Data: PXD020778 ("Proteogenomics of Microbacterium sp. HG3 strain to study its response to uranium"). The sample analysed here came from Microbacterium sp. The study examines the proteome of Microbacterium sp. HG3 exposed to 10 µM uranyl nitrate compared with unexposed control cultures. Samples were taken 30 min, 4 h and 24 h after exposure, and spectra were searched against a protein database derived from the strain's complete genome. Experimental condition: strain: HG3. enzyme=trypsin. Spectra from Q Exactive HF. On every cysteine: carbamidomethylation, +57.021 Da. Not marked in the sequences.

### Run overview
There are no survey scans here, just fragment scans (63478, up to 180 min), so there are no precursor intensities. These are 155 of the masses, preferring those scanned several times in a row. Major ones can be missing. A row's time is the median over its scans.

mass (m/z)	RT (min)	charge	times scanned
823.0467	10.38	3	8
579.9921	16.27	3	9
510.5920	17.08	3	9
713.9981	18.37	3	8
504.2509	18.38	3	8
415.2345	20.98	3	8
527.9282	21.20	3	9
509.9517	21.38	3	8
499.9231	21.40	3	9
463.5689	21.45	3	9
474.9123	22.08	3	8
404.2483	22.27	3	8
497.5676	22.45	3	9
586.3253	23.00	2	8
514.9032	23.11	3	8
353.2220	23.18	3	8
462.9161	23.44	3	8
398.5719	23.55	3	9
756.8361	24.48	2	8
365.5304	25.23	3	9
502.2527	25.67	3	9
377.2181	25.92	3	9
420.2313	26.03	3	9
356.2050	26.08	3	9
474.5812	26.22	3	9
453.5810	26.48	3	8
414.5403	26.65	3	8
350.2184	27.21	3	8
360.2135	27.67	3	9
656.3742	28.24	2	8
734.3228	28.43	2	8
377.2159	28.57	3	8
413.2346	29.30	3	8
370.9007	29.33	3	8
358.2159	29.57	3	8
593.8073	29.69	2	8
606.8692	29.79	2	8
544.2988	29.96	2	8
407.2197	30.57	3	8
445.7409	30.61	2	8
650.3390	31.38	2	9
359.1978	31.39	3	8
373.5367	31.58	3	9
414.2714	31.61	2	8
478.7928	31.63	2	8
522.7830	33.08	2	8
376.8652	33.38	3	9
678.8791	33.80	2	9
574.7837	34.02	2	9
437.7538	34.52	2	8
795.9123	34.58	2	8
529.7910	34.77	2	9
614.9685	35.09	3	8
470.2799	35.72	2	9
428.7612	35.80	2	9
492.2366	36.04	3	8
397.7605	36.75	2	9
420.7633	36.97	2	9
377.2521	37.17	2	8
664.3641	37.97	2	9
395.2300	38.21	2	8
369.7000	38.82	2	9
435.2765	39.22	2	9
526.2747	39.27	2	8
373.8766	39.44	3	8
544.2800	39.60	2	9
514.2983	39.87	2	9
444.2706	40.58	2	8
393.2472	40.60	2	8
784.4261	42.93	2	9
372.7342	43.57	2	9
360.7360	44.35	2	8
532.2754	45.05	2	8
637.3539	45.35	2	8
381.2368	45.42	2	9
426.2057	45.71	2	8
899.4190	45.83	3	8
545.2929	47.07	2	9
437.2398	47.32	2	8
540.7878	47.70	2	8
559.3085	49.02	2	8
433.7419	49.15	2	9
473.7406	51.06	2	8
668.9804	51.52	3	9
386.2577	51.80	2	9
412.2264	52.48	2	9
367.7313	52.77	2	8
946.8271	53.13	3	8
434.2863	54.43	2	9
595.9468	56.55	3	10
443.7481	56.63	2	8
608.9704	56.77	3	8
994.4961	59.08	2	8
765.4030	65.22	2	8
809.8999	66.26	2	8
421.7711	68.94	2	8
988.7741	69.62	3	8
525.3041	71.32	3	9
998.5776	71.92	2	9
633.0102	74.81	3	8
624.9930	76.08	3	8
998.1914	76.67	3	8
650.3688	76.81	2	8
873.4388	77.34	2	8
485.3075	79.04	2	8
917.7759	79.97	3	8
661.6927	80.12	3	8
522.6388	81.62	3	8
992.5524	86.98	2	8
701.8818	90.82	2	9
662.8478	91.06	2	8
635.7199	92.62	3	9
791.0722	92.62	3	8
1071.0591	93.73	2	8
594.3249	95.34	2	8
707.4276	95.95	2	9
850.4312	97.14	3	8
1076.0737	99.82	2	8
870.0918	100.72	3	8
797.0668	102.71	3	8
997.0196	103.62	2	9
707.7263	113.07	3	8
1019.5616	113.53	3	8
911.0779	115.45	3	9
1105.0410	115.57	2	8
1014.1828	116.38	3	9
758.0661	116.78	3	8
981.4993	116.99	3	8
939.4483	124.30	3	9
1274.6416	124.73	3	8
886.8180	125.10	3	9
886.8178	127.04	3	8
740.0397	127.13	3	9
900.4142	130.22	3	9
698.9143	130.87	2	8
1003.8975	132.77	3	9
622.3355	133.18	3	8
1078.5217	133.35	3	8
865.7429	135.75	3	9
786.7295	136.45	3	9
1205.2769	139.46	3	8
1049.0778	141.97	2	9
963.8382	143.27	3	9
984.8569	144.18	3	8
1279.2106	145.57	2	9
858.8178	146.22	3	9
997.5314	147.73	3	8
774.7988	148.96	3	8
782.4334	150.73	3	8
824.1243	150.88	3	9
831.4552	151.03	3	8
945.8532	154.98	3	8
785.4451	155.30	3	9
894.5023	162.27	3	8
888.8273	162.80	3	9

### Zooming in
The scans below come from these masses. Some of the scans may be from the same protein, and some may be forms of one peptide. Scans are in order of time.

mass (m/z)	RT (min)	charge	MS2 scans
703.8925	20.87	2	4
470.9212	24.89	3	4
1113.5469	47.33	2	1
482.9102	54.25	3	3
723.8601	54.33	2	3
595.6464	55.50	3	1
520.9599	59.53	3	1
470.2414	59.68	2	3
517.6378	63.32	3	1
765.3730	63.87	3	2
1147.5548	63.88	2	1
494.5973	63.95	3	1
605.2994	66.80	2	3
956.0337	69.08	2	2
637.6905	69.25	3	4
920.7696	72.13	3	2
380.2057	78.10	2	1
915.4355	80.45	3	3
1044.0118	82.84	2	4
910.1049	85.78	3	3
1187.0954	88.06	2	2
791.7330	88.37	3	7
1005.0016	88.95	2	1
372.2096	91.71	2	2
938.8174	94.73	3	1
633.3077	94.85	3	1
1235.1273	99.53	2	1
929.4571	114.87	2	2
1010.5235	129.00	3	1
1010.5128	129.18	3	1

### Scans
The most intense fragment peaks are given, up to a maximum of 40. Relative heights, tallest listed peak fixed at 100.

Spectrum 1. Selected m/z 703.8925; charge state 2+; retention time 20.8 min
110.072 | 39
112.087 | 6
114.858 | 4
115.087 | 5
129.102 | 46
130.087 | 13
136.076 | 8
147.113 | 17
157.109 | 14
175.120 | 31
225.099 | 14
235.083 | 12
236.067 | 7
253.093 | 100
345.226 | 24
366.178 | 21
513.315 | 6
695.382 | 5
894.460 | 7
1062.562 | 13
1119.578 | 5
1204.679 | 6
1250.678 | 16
Leading candidate: RKVEIGSYEGIR
Conf.: leaning
Close rivals: RKVEIGSYEGLR - doubtful
Fragment annotation under the best match:
- imm(R-NH3), 112.087
- imm(Y), 136.076
- y1-H2O, 157.109
- y1, 175.120
- y3, 345.226
- b4, 513.315
- precursor-NH3^2, 695.382
- y8, 894.460
- b9, 1062.562
- b10, 1119.578
- y11, 1250.678

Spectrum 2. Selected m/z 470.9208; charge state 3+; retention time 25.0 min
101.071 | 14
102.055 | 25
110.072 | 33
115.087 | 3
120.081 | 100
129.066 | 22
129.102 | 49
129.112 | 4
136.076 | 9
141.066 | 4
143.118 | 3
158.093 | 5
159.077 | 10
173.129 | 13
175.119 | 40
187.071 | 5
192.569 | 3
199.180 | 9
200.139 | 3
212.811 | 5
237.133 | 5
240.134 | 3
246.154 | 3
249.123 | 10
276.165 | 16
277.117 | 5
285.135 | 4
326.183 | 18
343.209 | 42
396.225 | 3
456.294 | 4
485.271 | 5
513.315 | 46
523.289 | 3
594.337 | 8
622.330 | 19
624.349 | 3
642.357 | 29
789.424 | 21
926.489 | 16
Leading candidate: AGEKVHFEGLPAR
Conf.: confident
Fragment annotation:
- a2, 101.071
- imm(E), 102.055
- imm(H), 110.072
- imm(F), 120.081
- b2, 129.066
- imm(R), 129.112
- y1-NH3, 158.093
- internal-GE-CO, 159.077
- y1, 175.119
- internal-GE, 187.071
- internal-VH, 237.133
- y2, 246.154
- internal-FE-CO, 249.123
- internal-FE, 277.117
- internal-HF, 285.135
- y3-NH3, 326.183
- y3, 343.209
- y4, 456.294
- b5, 485.271
- y5, 513.315
- a6, 594.337
- b6, 622.330
- y6-H2O, 624.349
- y6, 642.357
- y7, 789.424
- y8, 926.489

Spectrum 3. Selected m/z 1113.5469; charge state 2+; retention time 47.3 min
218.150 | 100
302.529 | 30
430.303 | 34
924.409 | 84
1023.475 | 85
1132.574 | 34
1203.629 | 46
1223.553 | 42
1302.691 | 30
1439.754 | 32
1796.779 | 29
Leading candidate: AGGELTEEHVAETQSAADLVAK
Conf.: fairly confident
Fragment annotation:
- y2, 218.150
- y4, 430.303
- b9, 924.409
- b10, 1023.475
- y11, 1132.574
- y12, 1203.629
- b12, 1223.553
- y13, 1302.691
- y14, 1439.754
- b18, 1796.779

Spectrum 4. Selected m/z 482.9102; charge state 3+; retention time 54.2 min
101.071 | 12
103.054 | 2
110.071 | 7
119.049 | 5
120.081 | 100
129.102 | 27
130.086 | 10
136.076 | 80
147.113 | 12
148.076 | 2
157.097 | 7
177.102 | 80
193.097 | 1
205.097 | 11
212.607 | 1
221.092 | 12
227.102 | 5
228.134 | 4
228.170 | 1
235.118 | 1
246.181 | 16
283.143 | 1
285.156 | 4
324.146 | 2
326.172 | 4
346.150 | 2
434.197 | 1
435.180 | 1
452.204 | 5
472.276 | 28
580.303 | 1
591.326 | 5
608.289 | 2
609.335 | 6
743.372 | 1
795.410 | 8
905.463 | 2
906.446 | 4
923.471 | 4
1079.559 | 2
Leading candidate: GFYGVQWHPEVK
Conf.: confident
Fragment annotation:
- imm(Q), 101.071
- imm(H), 110.071
- imm(F), 120.081
- y1-H2O, 129.102
- y1-NH3, 130.086
- imm(Y), 136.076
- y1, 147.113
- internal-GV, 157.097
- a2, 177.102
- internal-YG-CO, 193.097
- b2, 205.097
- internal-YG, 221.092
- internal-PE, 227.102
- internal-VQ, 228.134
- y2-H2O, 228.170
- internal-HP, 235.118
- y2, 246.181
- internal-GVQ, 285.156
- internal-WH, 324.146
- internal-PEV, 326.172
- internal-QWH, 452.204
- y4, 472.276
- y5-H2O, 591.326
- y5, 609.335
- y6, 795.410
- y7-H2O, 905.463
- y7-NH3, 906.446
- y7, 923.471
- y9, 1079.559

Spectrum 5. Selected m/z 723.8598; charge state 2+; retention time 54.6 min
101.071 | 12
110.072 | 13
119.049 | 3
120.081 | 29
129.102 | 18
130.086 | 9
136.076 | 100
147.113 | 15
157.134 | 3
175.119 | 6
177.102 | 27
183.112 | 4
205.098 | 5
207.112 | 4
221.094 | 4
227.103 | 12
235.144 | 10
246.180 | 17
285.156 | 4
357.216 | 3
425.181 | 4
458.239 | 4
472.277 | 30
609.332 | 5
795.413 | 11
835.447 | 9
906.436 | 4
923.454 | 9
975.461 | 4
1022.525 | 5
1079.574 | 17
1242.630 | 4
The same neutral mass as scan 4, in a different charge state and at about the same time. The peaks in common include scan 4's b2, y1, y2, y4, y5, y6 and y9.
Leading candidate: GFYGVQWHPEVK
Conf.: confident
Fragment annotation:
- imm(Q), 101.071
- imm(H), 110.072
- imm(F), 120.081
- y1-H2O, 129.102
- y1-NH3, 130.086
- imm(Y), 136.076
- y1, 147.113
- a2, 177.102
- b2, 205.098
- internal-YG, 221.094
- internal-PE, 227.103
- y2, 246.180
- internal-GVQ, 285.156
- y3-H2O, 357.216
- b4, 425.181
- y4, 472.277
- y5, 609.332
- y6, 795.413
- y7-NH3, 906.436
- b8, 975.461
- y8, 1022.525
- y9, 1079.574
- y10, 1242.630

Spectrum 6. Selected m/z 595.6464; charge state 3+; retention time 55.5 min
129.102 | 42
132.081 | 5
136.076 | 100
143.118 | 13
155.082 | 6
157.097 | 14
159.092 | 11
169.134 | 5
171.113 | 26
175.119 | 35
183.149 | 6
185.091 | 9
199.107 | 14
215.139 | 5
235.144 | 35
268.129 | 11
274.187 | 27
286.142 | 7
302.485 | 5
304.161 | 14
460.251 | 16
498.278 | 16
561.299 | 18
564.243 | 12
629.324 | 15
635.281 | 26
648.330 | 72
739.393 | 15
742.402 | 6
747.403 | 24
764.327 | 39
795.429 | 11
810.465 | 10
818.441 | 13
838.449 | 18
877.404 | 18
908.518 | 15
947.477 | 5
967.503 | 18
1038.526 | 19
Leading candidate: WERIPGVEAVSTGEVR
Conf.: confident
Fragment annotation:
- imm(W), 159.092
- y1, 175.119
- internal-GVE-H2O, 268.129
- y2, 274.187
- internal-GVE, 286.142
- y4, 460.251
- y5, 561.299
- y6, 648.330
- b6, 739.393
- y7, 747.403
- a7, 810.465
- y8, 818.441
- b7, 838.449
- y9, 947.477
- b8, 967.503
- b9, 1038.526

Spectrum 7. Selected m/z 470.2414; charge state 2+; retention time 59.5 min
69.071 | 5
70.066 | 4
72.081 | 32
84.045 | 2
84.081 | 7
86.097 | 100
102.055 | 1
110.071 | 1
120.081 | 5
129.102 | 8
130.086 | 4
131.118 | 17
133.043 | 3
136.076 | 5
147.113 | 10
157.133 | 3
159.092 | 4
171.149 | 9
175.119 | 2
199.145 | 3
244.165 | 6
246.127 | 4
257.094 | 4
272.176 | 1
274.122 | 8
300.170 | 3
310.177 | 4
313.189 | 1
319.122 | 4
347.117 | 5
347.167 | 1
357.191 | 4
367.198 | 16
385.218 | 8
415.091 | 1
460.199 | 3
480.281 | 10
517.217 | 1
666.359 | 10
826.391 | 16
Leading candidate: ICWLGYK
Conf.: confident
Fragment annotation:
- imm(K-NH3), 84.081
- imm(L/I), 86.097
- y1-H2O, 129.102
- y1-NH3, 130.086
- imm(C(cam)), 133.043
- imm(Y), 136.076
- y1, 147.113
- imm(W), 159.092
- a2, 246.127
- internal-WL-CO, 272.176
- b2, 274.122
- internal-WL, 300.170
- y2, 310.177
- internal-CW-CO, 319.122
- internal-CW, 347.117
- internal-WLG, 357.191
- y3, 367.198
- b3, 460.199
- y4, 480.281
- y5, 666.359
- y6, 826.391

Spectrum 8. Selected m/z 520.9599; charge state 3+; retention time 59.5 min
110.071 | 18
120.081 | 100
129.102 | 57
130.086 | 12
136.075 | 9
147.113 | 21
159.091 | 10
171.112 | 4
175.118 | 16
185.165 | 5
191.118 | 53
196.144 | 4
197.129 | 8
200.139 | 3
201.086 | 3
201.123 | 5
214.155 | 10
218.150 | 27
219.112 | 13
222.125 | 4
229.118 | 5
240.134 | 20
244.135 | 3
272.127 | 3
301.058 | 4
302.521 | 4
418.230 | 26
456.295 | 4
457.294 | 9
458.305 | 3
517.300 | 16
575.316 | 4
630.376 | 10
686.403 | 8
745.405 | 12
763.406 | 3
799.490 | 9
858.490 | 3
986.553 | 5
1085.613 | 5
Leading candidate: AFEKVQLDLVAEAK
Conf.: confident
Fragment annotation:
- imm(F), 120.081
- y1-H2O, 129.102
- y1-NH3, 130.086
- y1, 147.113
- internal-VA, 171.112
- a2, 191.118
- y2-H2O, 200.139
- internal-AE, 201.086
- y2-NH3, 201.123
- y2, 218.150
- b2, 219.112
- internal-LD, 229.118
- y4, 418.230
- y5, 517.300
- b5, 575.316
- y6, 630.376
- y7, 745.405
- y8, 858.490
- y9, 986.553
- y10, 1085.613

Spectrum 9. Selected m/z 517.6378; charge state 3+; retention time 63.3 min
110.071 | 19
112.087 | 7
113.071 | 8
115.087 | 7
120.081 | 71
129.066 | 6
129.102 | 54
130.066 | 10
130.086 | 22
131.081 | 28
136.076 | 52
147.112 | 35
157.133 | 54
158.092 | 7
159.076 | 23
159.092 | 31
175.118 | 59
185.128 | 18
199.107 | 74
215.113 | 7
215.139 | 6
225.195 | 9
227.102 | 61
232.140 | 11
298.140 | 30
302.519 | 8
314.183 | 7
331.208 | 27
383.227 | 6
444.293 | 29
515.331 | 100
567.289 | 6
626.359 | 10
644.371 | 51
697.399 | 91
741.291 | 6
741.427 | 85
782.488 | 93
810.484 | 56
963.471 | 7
Leading candidate: AIGRELGLPEAIVGR
Conf.: tentative
Close rivals: AIGRELGIPEAIVGR - tentative
Fragment annotation under the best match:
- imm(R-NH3), 112.087
- a2, 157.133
- y1-NH3, 158.092
- y1, 175.118
- b2, 185.128
- internal-PE-CO, 199.107
- y2-NH3, 215.113
- internal-PE, 227.102
- y2, 232.140
- internal-PEA, 298.140
- y3-NH3, 314.183
- y3, 331.208
- y4, 444.293
- y5, 515.331
- y6-H2O, 626.359
- y6, 644.371
- b7, 697.399
- y7, 741.427
- a8, 782.488
- b8, 810.484

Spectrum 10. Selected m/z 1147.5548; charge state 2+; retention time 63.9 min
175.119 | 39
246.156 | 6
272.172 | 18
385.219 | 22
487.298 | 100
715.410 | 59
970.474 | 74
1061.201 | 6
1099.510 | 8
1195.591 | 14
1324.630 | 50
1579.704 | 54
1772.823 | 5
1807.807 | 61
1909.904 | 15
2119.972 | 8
Leading candidate: RVEHGYLDEYTTDLDAAVAR
Conf.: fairly confident
Fragment annotation:
- y1, 175.119
- y2, 246.156
- b3, 385.219
- y5, 487.298
- y7, 715.410
- b8, 970.474
- b9, 1099.510
- y11, 1195.591
- y12, 1324.630
- b13, 1579.704
- y16, 1772.823
- b15, 1807.807
- y17, 1909.904
- b19, 2119.972

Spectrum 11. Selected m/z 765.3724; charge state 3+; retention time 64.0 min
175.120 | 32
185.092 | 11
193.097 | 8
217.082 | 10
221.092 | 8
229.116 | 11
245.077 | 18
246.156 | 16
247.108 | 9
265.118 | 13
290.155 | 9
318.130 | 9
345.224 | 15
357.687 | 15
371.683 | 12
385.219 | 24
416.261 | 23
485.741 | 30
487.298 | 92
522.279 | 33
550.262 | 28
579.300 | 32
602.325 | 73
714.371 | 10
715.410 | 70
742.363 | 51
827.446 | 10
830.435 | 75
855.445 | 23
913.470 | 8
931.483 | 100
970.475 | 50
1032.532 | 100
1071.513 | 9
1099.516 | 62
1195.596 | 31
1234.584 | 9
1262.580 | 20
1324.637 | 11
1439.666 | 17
The same neutral mass as scan 10, in a different charge state and at about the same time. The peaks in common include scan 10's b8, b9, y1, y2, y5, y7, y11 and y12.
Leading candidate: RVEHGYLDEYTTDLDAAVAR
Conf.: confident
Fragment annotation:
- y1, 175.120
- internal-GY-CO, 193.097
- internal-TD, 217.082
- internal-GY, 221.092
- internal-DE, 245.077
- y2, 246.156
- internal-YT-H2O, 247.108
- internal-YT, 265.118
- b5^2, 290.155
- internal-TTD, 318.130
- y3, 345.224
- b6^2, 371.683
- b3, 385.219
- y4, 416.261
- b8^2, 485.741
- y5, 487.298
- b4, 522.279
- b9^2, 550.262
- b5, 579.300
- y6, 602.325
- a6, 714.371
- y7, 715.410
- b6, 742.363
- a7, 827.446
- y8, 830.435
- b7, 855.445
- y9-H2O, 913.470
- y9, 931.483
- b8, 970.475
- y10, 1032.532
- b9, 1099.516
- y11, 1195.596
- a10, 1234.584
- b10, 1262.580
- y12, 1324.637
- y13, 1439.666

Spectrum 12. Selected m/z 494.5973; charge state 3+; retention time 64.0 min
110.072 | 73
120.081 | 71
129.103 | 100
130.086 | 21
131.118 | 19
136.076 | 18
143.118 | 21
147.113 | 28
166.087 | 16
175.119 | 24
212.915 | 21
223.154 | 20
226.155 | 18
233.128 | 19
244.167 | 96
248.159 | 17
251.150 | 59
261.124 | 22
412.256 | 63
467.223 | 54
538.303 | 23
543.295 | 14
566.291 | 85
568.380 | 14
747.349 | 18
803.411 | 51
Leading candidate: HLTDVLPYMPAPK
Conf.: confident
Fragment annotation:
- imm(H), 110.072
- y1-H2O, 129.103
- y1-NH3, 130.086
- imm(Y), 136.076
- y1, 147.113
- a2, 223.154
- y2-H2O, 226.155
- internal-PY-CO, 233.128
- y2, 244.167
- b2, 251.150
- internal-PY, 261.124
- y4, 412.256
- b4, 467.223
- y5, 543.295
- b5, 566.291
- y7, 803.411

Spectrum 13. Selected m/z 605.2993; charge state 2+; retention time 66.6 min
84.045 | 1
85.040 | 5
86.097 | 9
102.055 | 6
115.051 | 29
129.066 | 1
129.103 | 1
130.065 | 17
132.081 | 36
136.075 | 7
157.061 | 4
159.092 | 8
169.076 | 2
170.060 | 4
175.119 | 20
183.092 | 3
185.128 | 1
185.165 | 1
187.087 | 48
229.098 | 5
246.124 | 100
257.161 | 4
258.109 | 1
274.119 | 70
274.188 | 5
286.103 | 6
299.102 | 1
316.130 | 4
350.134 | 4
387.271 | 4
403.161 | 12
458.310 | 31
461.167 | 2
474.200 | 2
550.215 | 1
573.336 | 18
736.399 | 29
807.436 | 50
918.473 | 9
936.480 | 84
Leading candidate: SWEAYDAIVR
Conf.: confident
Fragment annotation:
- imm(E-H2O), 84.045
- imm(L/I), 86.097
- imm(E), 102.055
- imm(Y), 136.075
- imm(W), 159.092
- y1, 175.119
- internal-AI, 185.128
- a2, 246.124
- y2-NH3, 257.161
- b2, 274.119
- y2, 274.188
- internal-WE, 316.130
- internal-AYD, 350.134
- y3, 387.271
- b3, 403.161
- y4, 458.310
- b4, 474.200
- y5, 573.336
- y6, 736.399
- y7, 807.436
- y8-H2O, 918.473
- y8, 936.480

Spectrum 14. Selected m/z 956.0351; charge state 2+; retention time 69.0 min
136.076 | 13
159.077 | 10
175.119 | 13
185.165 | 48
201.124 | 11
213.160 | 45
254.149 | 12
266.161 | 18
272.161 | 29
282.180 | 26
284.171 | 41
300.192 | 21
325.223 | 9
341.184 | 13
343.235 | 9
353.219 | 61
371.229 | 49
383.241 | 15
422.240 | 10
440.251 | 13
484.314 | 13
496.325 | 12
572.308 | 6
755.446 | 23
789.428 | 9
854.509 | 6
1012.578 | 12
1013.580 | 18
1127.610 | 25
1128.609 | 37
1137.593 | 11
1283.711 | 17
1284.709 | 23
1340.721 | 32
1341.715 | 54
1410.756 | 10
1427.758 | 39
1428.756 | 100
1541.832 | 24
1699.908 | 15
Leading candidate: VISALSGGVDSAVSTALVHK
Conf.: confident
Fragment annotation:
- internal-SA, 159.077
- a2, 185.165
- internal-IS, 201.124
- b2, 213.160
- internal-ISA-H2O, 254.149
- y2-H2O, 266.161
- internal-ISA, 272.161
- b3-H2O, 282.180
- y2, 284.171
- b3, 300.192
- a4, 343.235
- b4-H2O, 353.219
- b4, 371.229
- y3, 383.241
- b5, 484.314
- y4, 496.325
- y7, 755.446
- y8, 854.509
- y10, 1012.578
- y11, 1127.610
- y13, 1283.711
- y13 iso1, 1284.709
- y14, 1340.721
- y15, 1427.758

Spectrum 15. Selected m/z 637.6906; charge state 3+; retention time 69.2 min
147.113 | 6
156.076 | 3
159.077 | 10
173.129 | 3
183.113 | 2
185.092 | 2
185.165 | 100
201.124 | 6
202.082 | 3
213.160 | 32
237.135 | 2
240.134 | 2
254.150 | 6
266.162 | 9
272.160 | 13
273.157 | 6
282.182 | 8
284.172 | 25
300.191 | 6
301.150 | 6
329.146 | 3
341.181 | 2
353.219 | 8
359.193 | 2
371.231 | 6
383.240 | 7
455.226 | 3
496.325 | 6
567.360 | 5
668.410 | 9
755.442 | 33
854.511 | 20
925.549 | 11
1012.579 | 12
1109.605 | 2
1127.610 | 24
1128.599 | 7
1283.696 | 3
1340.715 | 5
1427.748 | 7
The same neutral mass as scan 14, at another charge and at about the same time. The peaks in common include scan 14's y4, y7, y8, y10, y11, y13, y14 and y15.
Leading candidate: VISALSGGVDSAVSTALVHK
Conf.: confident
Fragment annotation:
- y1, 147.113
- internal-SA, 159.077
- internal-IS-CO, 173.129
- internal-IS-H2O, 183.113
- a2, 185.165
- internal-IS, 201.124
- internal-SGG, 202.082
- b2, 213.160
- internal-VH, 237.135
- internal-ISA-H2O, 254.150
- y2-H2O, 266.162
- internal-ISA, 272.160
- b3-H2O, 282.182
- y2, 284.172
- b3, 300.191
- internal-SGGV, 301.150
- internal-GGVD, 329.146
- b4-H2O, 353.219
- internal-SALS, 359.193
- b4, 371.231
- y3, 383.240
- y4, 496.325
- y5, 567.360
- y6, 668.410
- y7, 755.442
- y8, 854.511
- y9, 925.549
- y10, 1012.579
- y11-H2O, 1109.605
- y11, 1127.610
- y13, 1283.696
- y14, 1340.715
- y15, 1427.748

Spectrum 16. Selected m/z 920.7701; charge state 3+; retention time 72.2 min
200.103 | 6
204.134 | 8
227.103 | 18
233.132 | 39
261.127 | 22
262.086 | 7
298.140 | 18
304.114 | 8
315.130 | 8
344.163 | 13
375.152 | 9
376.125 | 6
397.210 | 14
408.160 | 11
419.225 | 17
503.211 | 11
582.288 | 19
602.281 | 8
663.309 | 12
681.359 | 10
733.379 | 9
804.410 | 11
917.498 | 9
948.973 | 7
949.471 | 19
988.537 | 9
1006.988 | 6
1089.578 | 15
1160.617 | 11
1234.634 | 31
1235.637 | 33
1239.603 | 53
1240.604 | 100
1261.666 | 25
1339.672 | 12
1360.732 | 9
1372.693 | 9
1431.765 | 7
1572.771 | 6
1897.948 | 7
Leading candidate: M(ox)LM(ox)NNLDPEVAEHPEDLVVYGGTGK
Conf.: fairly confident
Fragment annotation:
- y2, 204.134
- a2, 233.132
- b2, 261.127
- b3-CH4SO, 344.163
- internal-PEVA, 397.210
- b3, 408.160
- y5, 419.225
- y6, 582.288
- internal-PEVAEH, 663.309
- y7, 681.359
- y18^2, 948.973
- y12, 1234.634
- y12 iso1, 1235.637
Likely interfering peptide: LAPEAVTATALAGEDITAK [z=2] - y8 804.410, y9 917.498, y10 988.537, y11 1089.578, y12 1160.617, y13 1261.666, y14 1360.732, y15 1431.765

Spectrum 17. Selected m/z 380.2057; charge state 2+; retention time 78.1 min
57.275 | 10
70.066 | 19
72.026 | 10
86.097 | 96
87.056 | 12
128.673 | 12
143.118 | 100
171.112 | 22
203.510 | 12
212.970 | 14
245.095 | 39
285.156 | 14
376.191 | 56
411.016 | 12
Leading candidate: GLNVPM(ox)L
Conf.: fairly confident
Fragment annotation:
- imm(P), 70.066
- imm(L/I), 86.097
- imm(N), 87.056
- a2, 143.118
- b2, 171.112
- internal-PM(ox), 245.095
- b3, 285.156
- y3, 376.191

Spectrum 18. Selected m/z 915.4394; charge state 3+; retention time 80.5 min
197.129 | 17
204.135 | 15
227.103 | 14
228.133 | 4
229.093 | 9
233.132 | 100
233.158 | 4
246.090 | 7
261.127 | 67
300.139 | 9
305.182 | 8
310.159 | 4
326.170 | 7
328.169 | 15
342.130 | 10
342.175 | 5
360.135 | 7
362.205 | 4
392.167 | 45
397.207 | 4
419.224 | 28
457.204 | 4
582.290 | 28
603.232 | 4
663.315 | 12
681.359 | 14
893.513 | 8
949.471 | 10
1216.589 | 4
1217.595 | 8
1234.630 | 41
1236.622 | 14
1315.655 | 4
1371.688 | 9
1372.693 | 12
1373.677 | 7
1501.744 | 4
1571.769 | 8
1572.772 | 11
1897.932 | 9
Against scan 16, the neutral mass is about 15.99 Da lighter. Shared peaks include that scan's b2, y2, y5, y6, y7 and y12. Shifted by that mass: scan 16's b3 to 392.167.
Leading candidate: M(ox)LMNNLDPEVAEHPEDLVVYGGTGK
Conf.: fairly confident
Fragment annotation:
- b2-CH4SO, 197.129
- y2, 204.135
- internal-PE, 227.103
- internal-NL, 228.133
- internal-NN, 229.093
- a2, 233.132
- internal-MN, 246.090
- b2, 261.127
- y3, 305.182
- internal-LDP, 326.170
- b3-CH4SO, 328.169
- internal-DPE, 342.130
- internal-NNL, 342.175
- internal-MNN, 360.135
- y4, 362.205
- b3, 392.167
- internal-PEVA, 397.207
- y5, 419.224
- internal-NNLD, 457.204
- y6, 582.290
- b5-NH3, 603.232
- y7, 681.359
- y9, 893.513
- y12-NH3, 1217.595
- y12, 1234.630
- y13, 1371.688
- y13 iso1, 1372.693
- y15, 1571.769
- y15 iso1, 1572.772

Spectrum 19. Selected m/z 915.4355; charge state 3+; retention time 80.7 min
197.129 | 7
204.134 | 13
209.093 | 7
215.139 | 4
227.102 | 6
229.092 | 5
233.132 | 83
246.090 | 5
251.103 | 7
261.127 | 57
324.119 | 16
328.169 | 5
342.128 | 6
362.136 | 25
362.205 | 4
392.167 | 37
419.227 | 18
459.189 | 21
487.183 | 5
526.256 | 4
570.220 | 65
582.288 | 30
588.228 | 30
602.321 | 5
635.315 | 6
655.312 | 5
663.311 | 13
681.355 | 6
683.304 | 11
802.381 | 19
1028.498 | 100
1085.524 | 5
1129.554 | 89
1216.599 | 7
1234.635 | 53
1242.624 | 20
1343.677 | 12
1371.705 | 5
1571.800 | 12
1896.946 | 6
The same precursor as scan 18 and at about the same time. Shared peaks include that scan's y2, y4, y5, y6, y7, y12, y13 and y15.
Leading candidate: M(ox)LMNNLDPEVAEHPEDLVVYGGTGK
Conf.: fairly confident
Fragment annotation:
- b2-CH4SO, 197.129
- y2, 204.134
- a2, 233.132
- b2, 261.127
- internal-DPE-H2O, 324.119
- b3-CH4SO, 328.169
- internal-DPE, 342.128
- y4, 362.205
- b3, 392.167
- y5, 419.227
- internal-PEVAE, 526.256
- y6, 582.288
- internal-PEVAEH, 663.311
- y7, 681.355
- y12, 1234.635
- y13, 1371.705
- y15, 1571.800
- y18, 1896.946

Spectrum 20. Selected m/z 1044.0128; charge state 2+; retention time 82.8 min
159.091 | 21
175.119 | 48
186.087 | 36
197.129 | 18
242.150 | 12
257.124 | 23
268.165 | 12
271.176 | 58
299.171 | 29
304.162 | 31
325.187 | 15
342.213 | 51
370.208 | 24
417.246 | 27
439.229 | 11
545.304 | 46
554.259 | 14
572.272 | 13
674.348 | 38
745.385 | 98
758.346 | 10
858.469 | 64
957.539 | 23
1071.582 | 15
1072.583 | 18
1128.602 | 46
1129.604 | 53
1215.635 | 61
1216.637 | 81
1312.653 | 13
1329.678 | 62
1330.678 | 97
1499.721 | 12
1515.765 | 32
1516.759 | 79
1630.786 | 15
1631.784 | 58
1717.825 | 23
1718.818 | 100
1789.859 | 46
Leading candidate: GAGLASDWNSGNVIAEQIER
Conf.: confident
Fragment annotation:
- imm(W), 159.091
- y1, 175.119
- b3, 186.087
- internal-QI, 242.150
- a4, 271.176
- b4, 299.171
- y2, 304.162
- a5, 342.213
- b5, 370.208
- y3, 417.246
- b6-H2O, 439.229
- y4, 545.304
- b7-H2O, 554.259
- b7, 572.272
- y5, 674.348
- y6, 745.385
- b8, 758.346
- y7, 858.469
- y8, 957.539
- y9, 1071.582
- y9 iso1, 1072.583
- y10, 1128.602
- y10 iso1, 1129.604
- y11, 1215.635
- y11 iso1, 1216.637
- y12-NH3, 1312.653
- y12, 1329.678
- y12 iso1, 1330.678
- y13, 1515.765
- y14, 1630.786
- y15, 1717.825

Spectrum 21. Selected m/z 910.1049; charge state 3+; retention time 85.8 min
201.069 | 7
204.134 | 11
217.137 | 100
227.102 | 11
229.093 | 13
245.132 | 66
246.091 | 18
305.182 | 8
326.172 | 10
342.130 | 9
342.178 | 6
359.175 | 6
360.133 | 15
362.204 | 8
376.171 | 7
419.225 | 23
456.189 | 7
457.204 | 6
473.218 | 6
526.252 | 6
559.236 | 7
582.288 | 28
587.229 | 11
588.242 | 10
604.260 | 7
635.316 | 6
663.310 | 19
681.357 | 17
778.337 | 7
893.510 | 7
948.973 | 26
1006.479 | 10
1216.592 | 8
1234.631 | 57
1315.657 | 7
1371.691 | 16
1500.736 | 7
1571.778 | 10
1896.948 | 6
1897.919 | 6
Against scan 19, the neutral mass is about 15.99 Da lighter. Recurring here: scan 19's y4, y5, y6, y7, y12, y13, y15 and y18. Shifted by that mass: scan 19's b2 to 245.132, b3 to 376.171.
Leading candidate: MLMNNLDPEVAEHPEDLVVYGGTGK
Conf.: confident
Fragment annotation:
- y2, 204.134
- a2, 217.137
- internal-PE, 227.102
- internal-NN, 229.093
- b2, 245.132
- internal-MN, 246.091
- y3, 305.182
- internal-LDP, 326.172
- internal-DPE, 342.130
- internal-NNL, 342.178
- internal-LMN, 359.175
- internal-MNN, 360.133
- y4, 362.204
- b3, 376.171
- y5, 419.225
- internal-NNLD, 457.204
- internal-LMNN, 473.218
- internal-PEVAE, 526.252
- y6, 582.288
- b5-NH3, 587.229
- b5, 604.260
- internal-PEVAEH, 663.310
- y7, 681.357
- y9, 893.510
- y18^2, 948.973
- y19^2, 1006.479
- y12, 1234.631
- y13, 1371.691
- y14, 1500.736
- y15, 1571.778
- y18, 1896.948

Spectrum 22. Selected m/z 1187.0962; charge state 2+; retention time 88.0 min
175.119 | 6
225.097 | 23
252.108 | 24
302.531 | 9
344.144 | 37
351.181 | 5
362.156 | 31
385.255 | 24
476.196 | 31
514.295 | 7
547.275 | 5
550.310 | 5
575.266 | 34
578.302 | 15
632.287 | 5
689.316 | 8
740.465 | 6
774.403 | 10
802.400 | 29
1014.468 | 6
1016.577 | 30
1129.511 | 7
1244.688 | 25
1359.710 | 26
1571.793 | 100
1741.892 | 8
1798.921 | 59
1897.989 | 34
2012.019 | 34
Leading candidate: SHHNVGGLPDDLDFELIEPLR
Conf.: confident
Fragment annotation:
- y1, 175.119
- b2, 225.097
- internal-HN, 252.108
- b3-H2O, 344.144
- b3, 362.156
- y3, 385.255
- b4, 476.196
- y4, 514.295
- a5, 547.275
- b5, 575.266
- b6, 632.287
- b7, 689.316
- y6, 740.465
- a8, 774.403
- b8, 802.400
- b10, 1014.468
- y8, 1016.577
- b11, 1129.511
- y10, 1244.688
- y11, 1359.710
- y13, 1571.793
- y15, 1741.892
- y16, 1798.921
- y17, 1897.989
- y18, 2012.019

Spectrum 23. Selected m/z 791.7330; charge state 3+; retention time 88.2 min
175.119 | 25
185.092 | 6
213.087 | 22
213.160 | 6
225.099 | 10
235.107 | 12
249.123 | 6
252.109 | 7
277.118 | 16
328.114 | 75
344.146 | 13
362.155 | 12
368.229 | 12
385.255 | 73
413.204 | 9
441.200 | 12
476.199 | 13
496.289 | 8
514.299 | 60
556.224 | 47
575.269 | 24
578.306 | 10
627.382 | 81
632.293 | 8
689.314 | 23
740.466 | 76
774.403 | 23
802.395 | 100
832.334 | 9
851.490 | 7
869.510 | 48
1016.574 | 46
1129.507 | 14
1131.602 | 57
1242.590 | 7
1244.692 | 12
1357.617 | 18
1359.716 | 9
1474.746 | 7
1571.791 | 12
Same neutral mass as scan 22, in a different charge state and at about the same time. Shared peaks include scan 22's y1, y3, y4, y6, y8, y10, y11 and y13.
Leading candidate: SHHNVGGLPDDLDFELIEPLR
Conf.: confident
Fragment annotation:
- y1, 175.119
- internal-PD-CO, 185.092
- internal-PD, 213.087
- b2, 225.099
- internal-FE-CO, 249.123
- internal-HN, 252.109
- internal-FE, 277.118
- internal-PDD, 328.114
- b3-H2O, 344.146
- b3, 362.155
- y3-NH3, 368.229
- y3, 385.255
- internal-LPDD, 441.200
- b4, 476.199
- y4-H2O, 496.289
- y4, 514.299
- internal-PDDLD, 556.224
- b5, 575.269
- y5, 627.382
- b6, 632.293
- b7, 689.314
- y6, 740.466
- a8, 774.403
- b8, 802.395
- y7-H2O, 851.490
- y7, 869.510
- y8, 1016.574
- b11, 1129.507
- y9, 1131.602
- b12, 1242.590
- y10, 1244.692
- b13, 1357.617
- y11, 1359.716
- y12, 1474.746
- y13, 1571.791

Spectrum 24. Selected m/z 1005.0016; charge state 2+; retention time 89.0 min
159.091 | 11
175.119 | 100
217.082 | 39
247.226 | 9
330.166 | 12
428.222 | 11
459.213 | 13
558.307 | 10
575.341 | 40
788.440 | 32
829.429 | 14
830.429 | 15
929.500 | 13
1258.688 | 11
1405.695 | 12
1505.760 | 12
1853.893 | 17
Leading candidate: SEIEEYAELVAAEPFRR
Conf.: fairly confident
Fragment annotation:
- y1, 175.119
- b2, 217.082
- b3, 330.166
- b4, 459.213
- y4, 575.341
- y7-NH3, 829.429
- y7-NH3 iso1, 830.429
- y11, 1258.688

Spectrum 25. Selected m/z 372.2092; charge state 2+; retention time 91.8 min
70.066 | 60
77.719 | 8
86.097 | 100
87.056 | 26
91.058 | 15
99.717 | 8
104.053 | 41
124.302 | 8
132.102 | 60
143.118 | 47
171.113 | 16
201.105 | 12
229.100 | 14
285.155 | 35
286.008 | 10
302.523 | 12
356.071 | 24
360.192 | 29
Compared with scan 17, this peptide measures about 15.99 Da lighter. The peaks in common include that scan's b2 and b3. Moved by the same mass: that scan's y3 to 360.192.
Leading candidate: GLNVPML
Conf.: fairly confident
Fragment annotation:
- imm(P), 70.066
- imm(L/I), 86.097
- imm(N), 87.056
- imm(M), 104.053
- y1, 132.102
- a2, 143.118
- b2, 171.113
- internal-PM-CO, 201.105
- internal-PM, 229.100
- b3, 285.155
- y3, 360.192

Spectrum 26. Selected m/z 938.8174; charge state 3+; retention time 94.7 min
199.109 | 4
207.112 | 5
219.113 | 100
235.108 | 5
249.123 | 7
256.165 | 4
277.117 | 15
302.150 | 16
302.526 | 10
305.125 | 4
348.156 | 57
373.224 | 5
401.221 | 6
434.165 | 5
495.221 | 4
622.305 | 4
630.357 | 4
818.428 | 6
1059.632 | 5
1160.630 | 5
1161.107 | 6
Leading candidate: AFEFPGFVPAYIRPQFEEGRGPFR
Conf.: tentative
Fragment annotation:
- internal-AY-CO, 207.112
- b2, 219.113
- internal-AY, 235.108
- internal-FE-CO, 249.123
- internal-FE, 277.117
- internal-FPG, 302.150
- b3, 348.156
- internal-PGFV, 401.221
- b4, 495.221
- y7, 818.428

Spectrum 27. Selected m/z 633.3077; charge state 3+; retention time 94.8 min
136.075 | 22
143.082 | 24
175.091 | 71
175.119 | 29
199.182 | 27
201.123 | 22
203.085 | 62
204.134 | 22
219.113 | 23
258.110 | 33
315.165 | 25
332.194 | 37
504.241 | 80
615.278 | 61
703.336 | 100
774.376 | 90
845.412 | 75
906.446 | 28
Leading candidate: MAFSLVQEFAAAQGDQGK
Conf.: fairly confident
Fragment annotation:
- internal-AA, 143.082
- a2, 175.091
- internal-SL, 201.123
- b2, 203.085
- y2, 204.134
- internal-AF, 219.113
- internal-QE, 258.110
- y3-NH3, 315.165
- y3, 332.194
- y5, 504.241
- y6-NH3, 615.278
- y7, 703.336
- y8, 774.376
- y9, 845.412
- b8, 906.446

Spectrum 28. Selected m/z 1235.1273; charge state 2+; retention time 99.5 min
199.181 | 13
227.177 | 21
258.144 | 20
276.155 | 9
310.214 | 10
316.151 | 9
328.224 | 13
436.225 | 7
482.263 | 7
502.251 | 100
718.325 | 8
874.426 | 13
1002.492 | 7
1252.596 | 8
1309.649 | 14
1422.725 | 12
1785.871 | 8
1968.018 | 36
Leading candidate: LITVDAADTFLGHLQGVTDPEEK
Conf.: confident
Fragment annotation:
- a2, 199.181
- b2, 227.177
- y2-H2O, 258.144
- y2, 276.155
- b3-H2O, 310.214
- internal-TVD, 316.151
- b3, 328.224
- y4, 502.251
- y6, 718.325
- y8, 874.426
- y9, 1002.492
- y11, 1252.596
- y12, 1309.649
- y13, 1422.725
- y16, 1785.871
- b19, 1968.018

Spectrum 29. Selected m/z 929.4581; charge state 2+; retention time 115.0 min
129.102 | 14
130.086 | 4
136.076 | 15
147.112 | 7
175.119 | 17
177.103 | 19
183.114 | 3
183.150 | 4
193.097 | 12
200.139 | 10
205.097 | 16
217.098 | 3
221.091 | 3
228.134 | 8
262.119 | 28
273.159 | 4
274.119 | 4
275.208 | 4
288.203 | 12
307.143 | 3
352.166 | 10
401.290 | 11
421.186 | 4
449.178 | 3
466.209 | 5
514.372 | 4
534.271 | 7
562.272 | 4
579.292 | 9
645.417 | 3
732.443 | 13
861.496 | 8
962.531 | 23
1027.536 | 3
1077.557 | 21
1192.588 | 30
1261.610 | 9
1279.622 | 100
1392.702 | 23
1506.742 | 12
Leading candidate: GFFNLSDDTESMLILR
Conf.: confident
Fragment annotation:
- y1, 175.119
- a2, 177.103
- internal-NL-CO, 200.139
- b2, 205.097
- internal-NL, 228.134
- internal-FN, 262.119
- y2, 288.203
- b3, 352.166
- y3, 401.290
- b4-NH3, 449.178
- b4, 466.209
- y4, 514.372
- b5-NH3, 562.272
- b5, 579.292
- y5, 645.417
- y6, 732.443
- y7, 861.496
- y8, 962.531
- y9, 1077.557
- y10, 1192.588
- y11-H2O, 1261.610
- y11, 1279.622
- y12, 1392.702
- y13, 1506.742

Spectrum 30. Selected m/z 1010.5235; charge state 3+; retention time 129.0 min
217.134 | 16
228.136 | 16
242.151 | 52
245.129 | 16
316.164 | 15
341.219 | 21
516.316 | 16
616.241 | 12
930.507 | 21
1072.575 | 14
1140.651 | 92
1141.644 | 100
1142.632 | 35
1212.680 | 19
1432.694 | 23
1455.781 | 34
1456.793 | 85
Leading candidate: LQVLADYPTAPGCTSPFAPLWIDEIVR
Conf.: fairly confident
Fragment annotation:
- internal-PF-CO, 217.134
- internal-QV, 228.136
- b2, 242.151
- internal-PF, 245.129
- internal-PFA, 316.164
- b3, 341.219
- y4, 516.316
- y7, 930.507
- b10, 1072.575
- y9, 1140.651

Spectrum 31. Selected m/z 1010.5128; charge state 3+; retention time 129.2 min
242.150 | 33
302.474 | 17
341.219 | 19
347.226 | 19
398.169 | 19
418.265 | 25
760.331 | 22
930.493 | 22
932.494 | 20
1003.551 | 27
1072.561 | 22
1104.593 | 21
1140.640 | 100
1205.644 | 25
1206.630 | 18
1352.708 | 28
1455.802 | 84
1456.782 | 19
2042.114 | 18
The same precursor as scan 30 and at about the same time. Shared peaks include scan 30's b2, b3, b10, y7 and y9.
Leading candidate: LQVLADYPTAPGCTSPFAPLWIDEIVR
Conf.: tentative
Fragment annotation:
- b2, 242.150
- b3, 341.219
- y7, 930.493
- b10, 1072.561
- y9, 1140.640
- y12, 1455.802

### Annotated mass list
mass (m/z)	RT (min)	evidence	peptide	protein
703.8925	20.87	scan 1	RKVEIGSYEGIR (I or L uncertain)	rpsM
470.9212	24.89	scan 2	AGEKVHFEGLPAR	hutU
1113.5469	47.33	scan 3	AGGELTEEHVAETQSAADLVAK	-
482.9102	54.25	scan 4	GFYGVQWHPEVK	guaA
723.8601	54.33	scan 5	GFYGVQWHPEVK	guaA
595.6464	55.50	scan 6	WERIPGVEAVSTGEVR	-
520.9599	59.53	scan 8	AFEKVQLDLVAEAK	guaA
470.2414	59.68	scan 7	ICWLGYK	hutU
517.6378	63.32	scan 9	AIGRELGLPEAIVGR (I or L uncertain)	guaA
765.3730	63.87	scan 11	RVEHGYLDEYTTDLDAAVAR	hutU
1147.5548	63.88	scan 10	RVEHGYLDEYTTDLDAAVAR	hutU
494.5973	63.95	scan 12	HLTDVLPYMPAPK	SDR family oxidoreductase (A0AAD3X0M5)
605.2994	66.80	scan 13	SWEAYDAIVR	hutU
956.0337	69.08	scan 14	VISALSGGVDSAVSTALVHK	guaA
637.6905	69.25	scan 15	VISALSGGVDSAVSTALVHK	guaA
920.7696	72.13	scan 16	M(ox)LM(ox)NNLDPEVAEHPEDLVVYGGTGK	hutU
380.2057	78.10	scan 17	GLNVPM(ox)L	hutU
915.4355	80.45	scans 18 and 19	M(ox)LMNNLDPEVAEHPEDLVVYGGTGK	hutU
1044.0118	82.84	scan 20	GAGLASDWNSGNVIAEQIER	guaA
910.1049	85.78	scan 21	MLMNNLDPEVAEHPEDLVVYGGTGK	hutU
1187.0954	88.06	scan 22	SHHNVGGLPDDLDFELIEPLR	guaA
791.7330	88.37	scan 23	SHHNVGGLPDDLDFELIEPLR	guaA
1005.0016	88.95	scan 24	SEIEEYAELVAAEPFRR	-
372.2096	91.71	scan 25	GLNVPML	hutU
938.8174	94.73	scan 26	AFEFPGFVPAYIRPQFEEGRGPFR (uncertain)	hutU, if the peptide is right
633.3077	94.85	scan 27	MAFSLVQEFAAAQGDQGK	-
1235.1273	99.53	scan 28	LITVDAADTFLGHLQGVTDPEEK	a variant or close relative of guaA
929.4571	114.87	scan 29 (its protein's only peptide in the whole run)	GFFNLSDDTESMLILR	Uncharacterized protein (A0AAJ5VA82) (rests on one peptide)
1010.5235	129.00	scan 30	LQVLADYPTAPGCTSPFAPLWIDEIVR	-
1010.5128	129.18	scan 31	LQVLADYPTAPGCTSPFAPLWIDEIVR (uncertain)	-

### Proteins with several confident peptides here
- Scans 2, 7, 10, 11, 13, 16, 17, 18, 19, 21 and 25: 6 peptides of Urocanate hydratase (hutU, A0AAJ6ANV2, Microbacterium maritypicum). These scans cover residues 33-57, 61-70, 206-225, 396-415 and 548-554 of its 554 residues. Scan 26 may belong here too.
- Scans 4, 5, 8, 9, 14, 15, 20, 22, 23 and 28: 7 peptides of Glutamine-hydrolyzing GMP synthase (guaA, A0ACD4B9A3, Microbacterium maritypicum) or of its close relatives.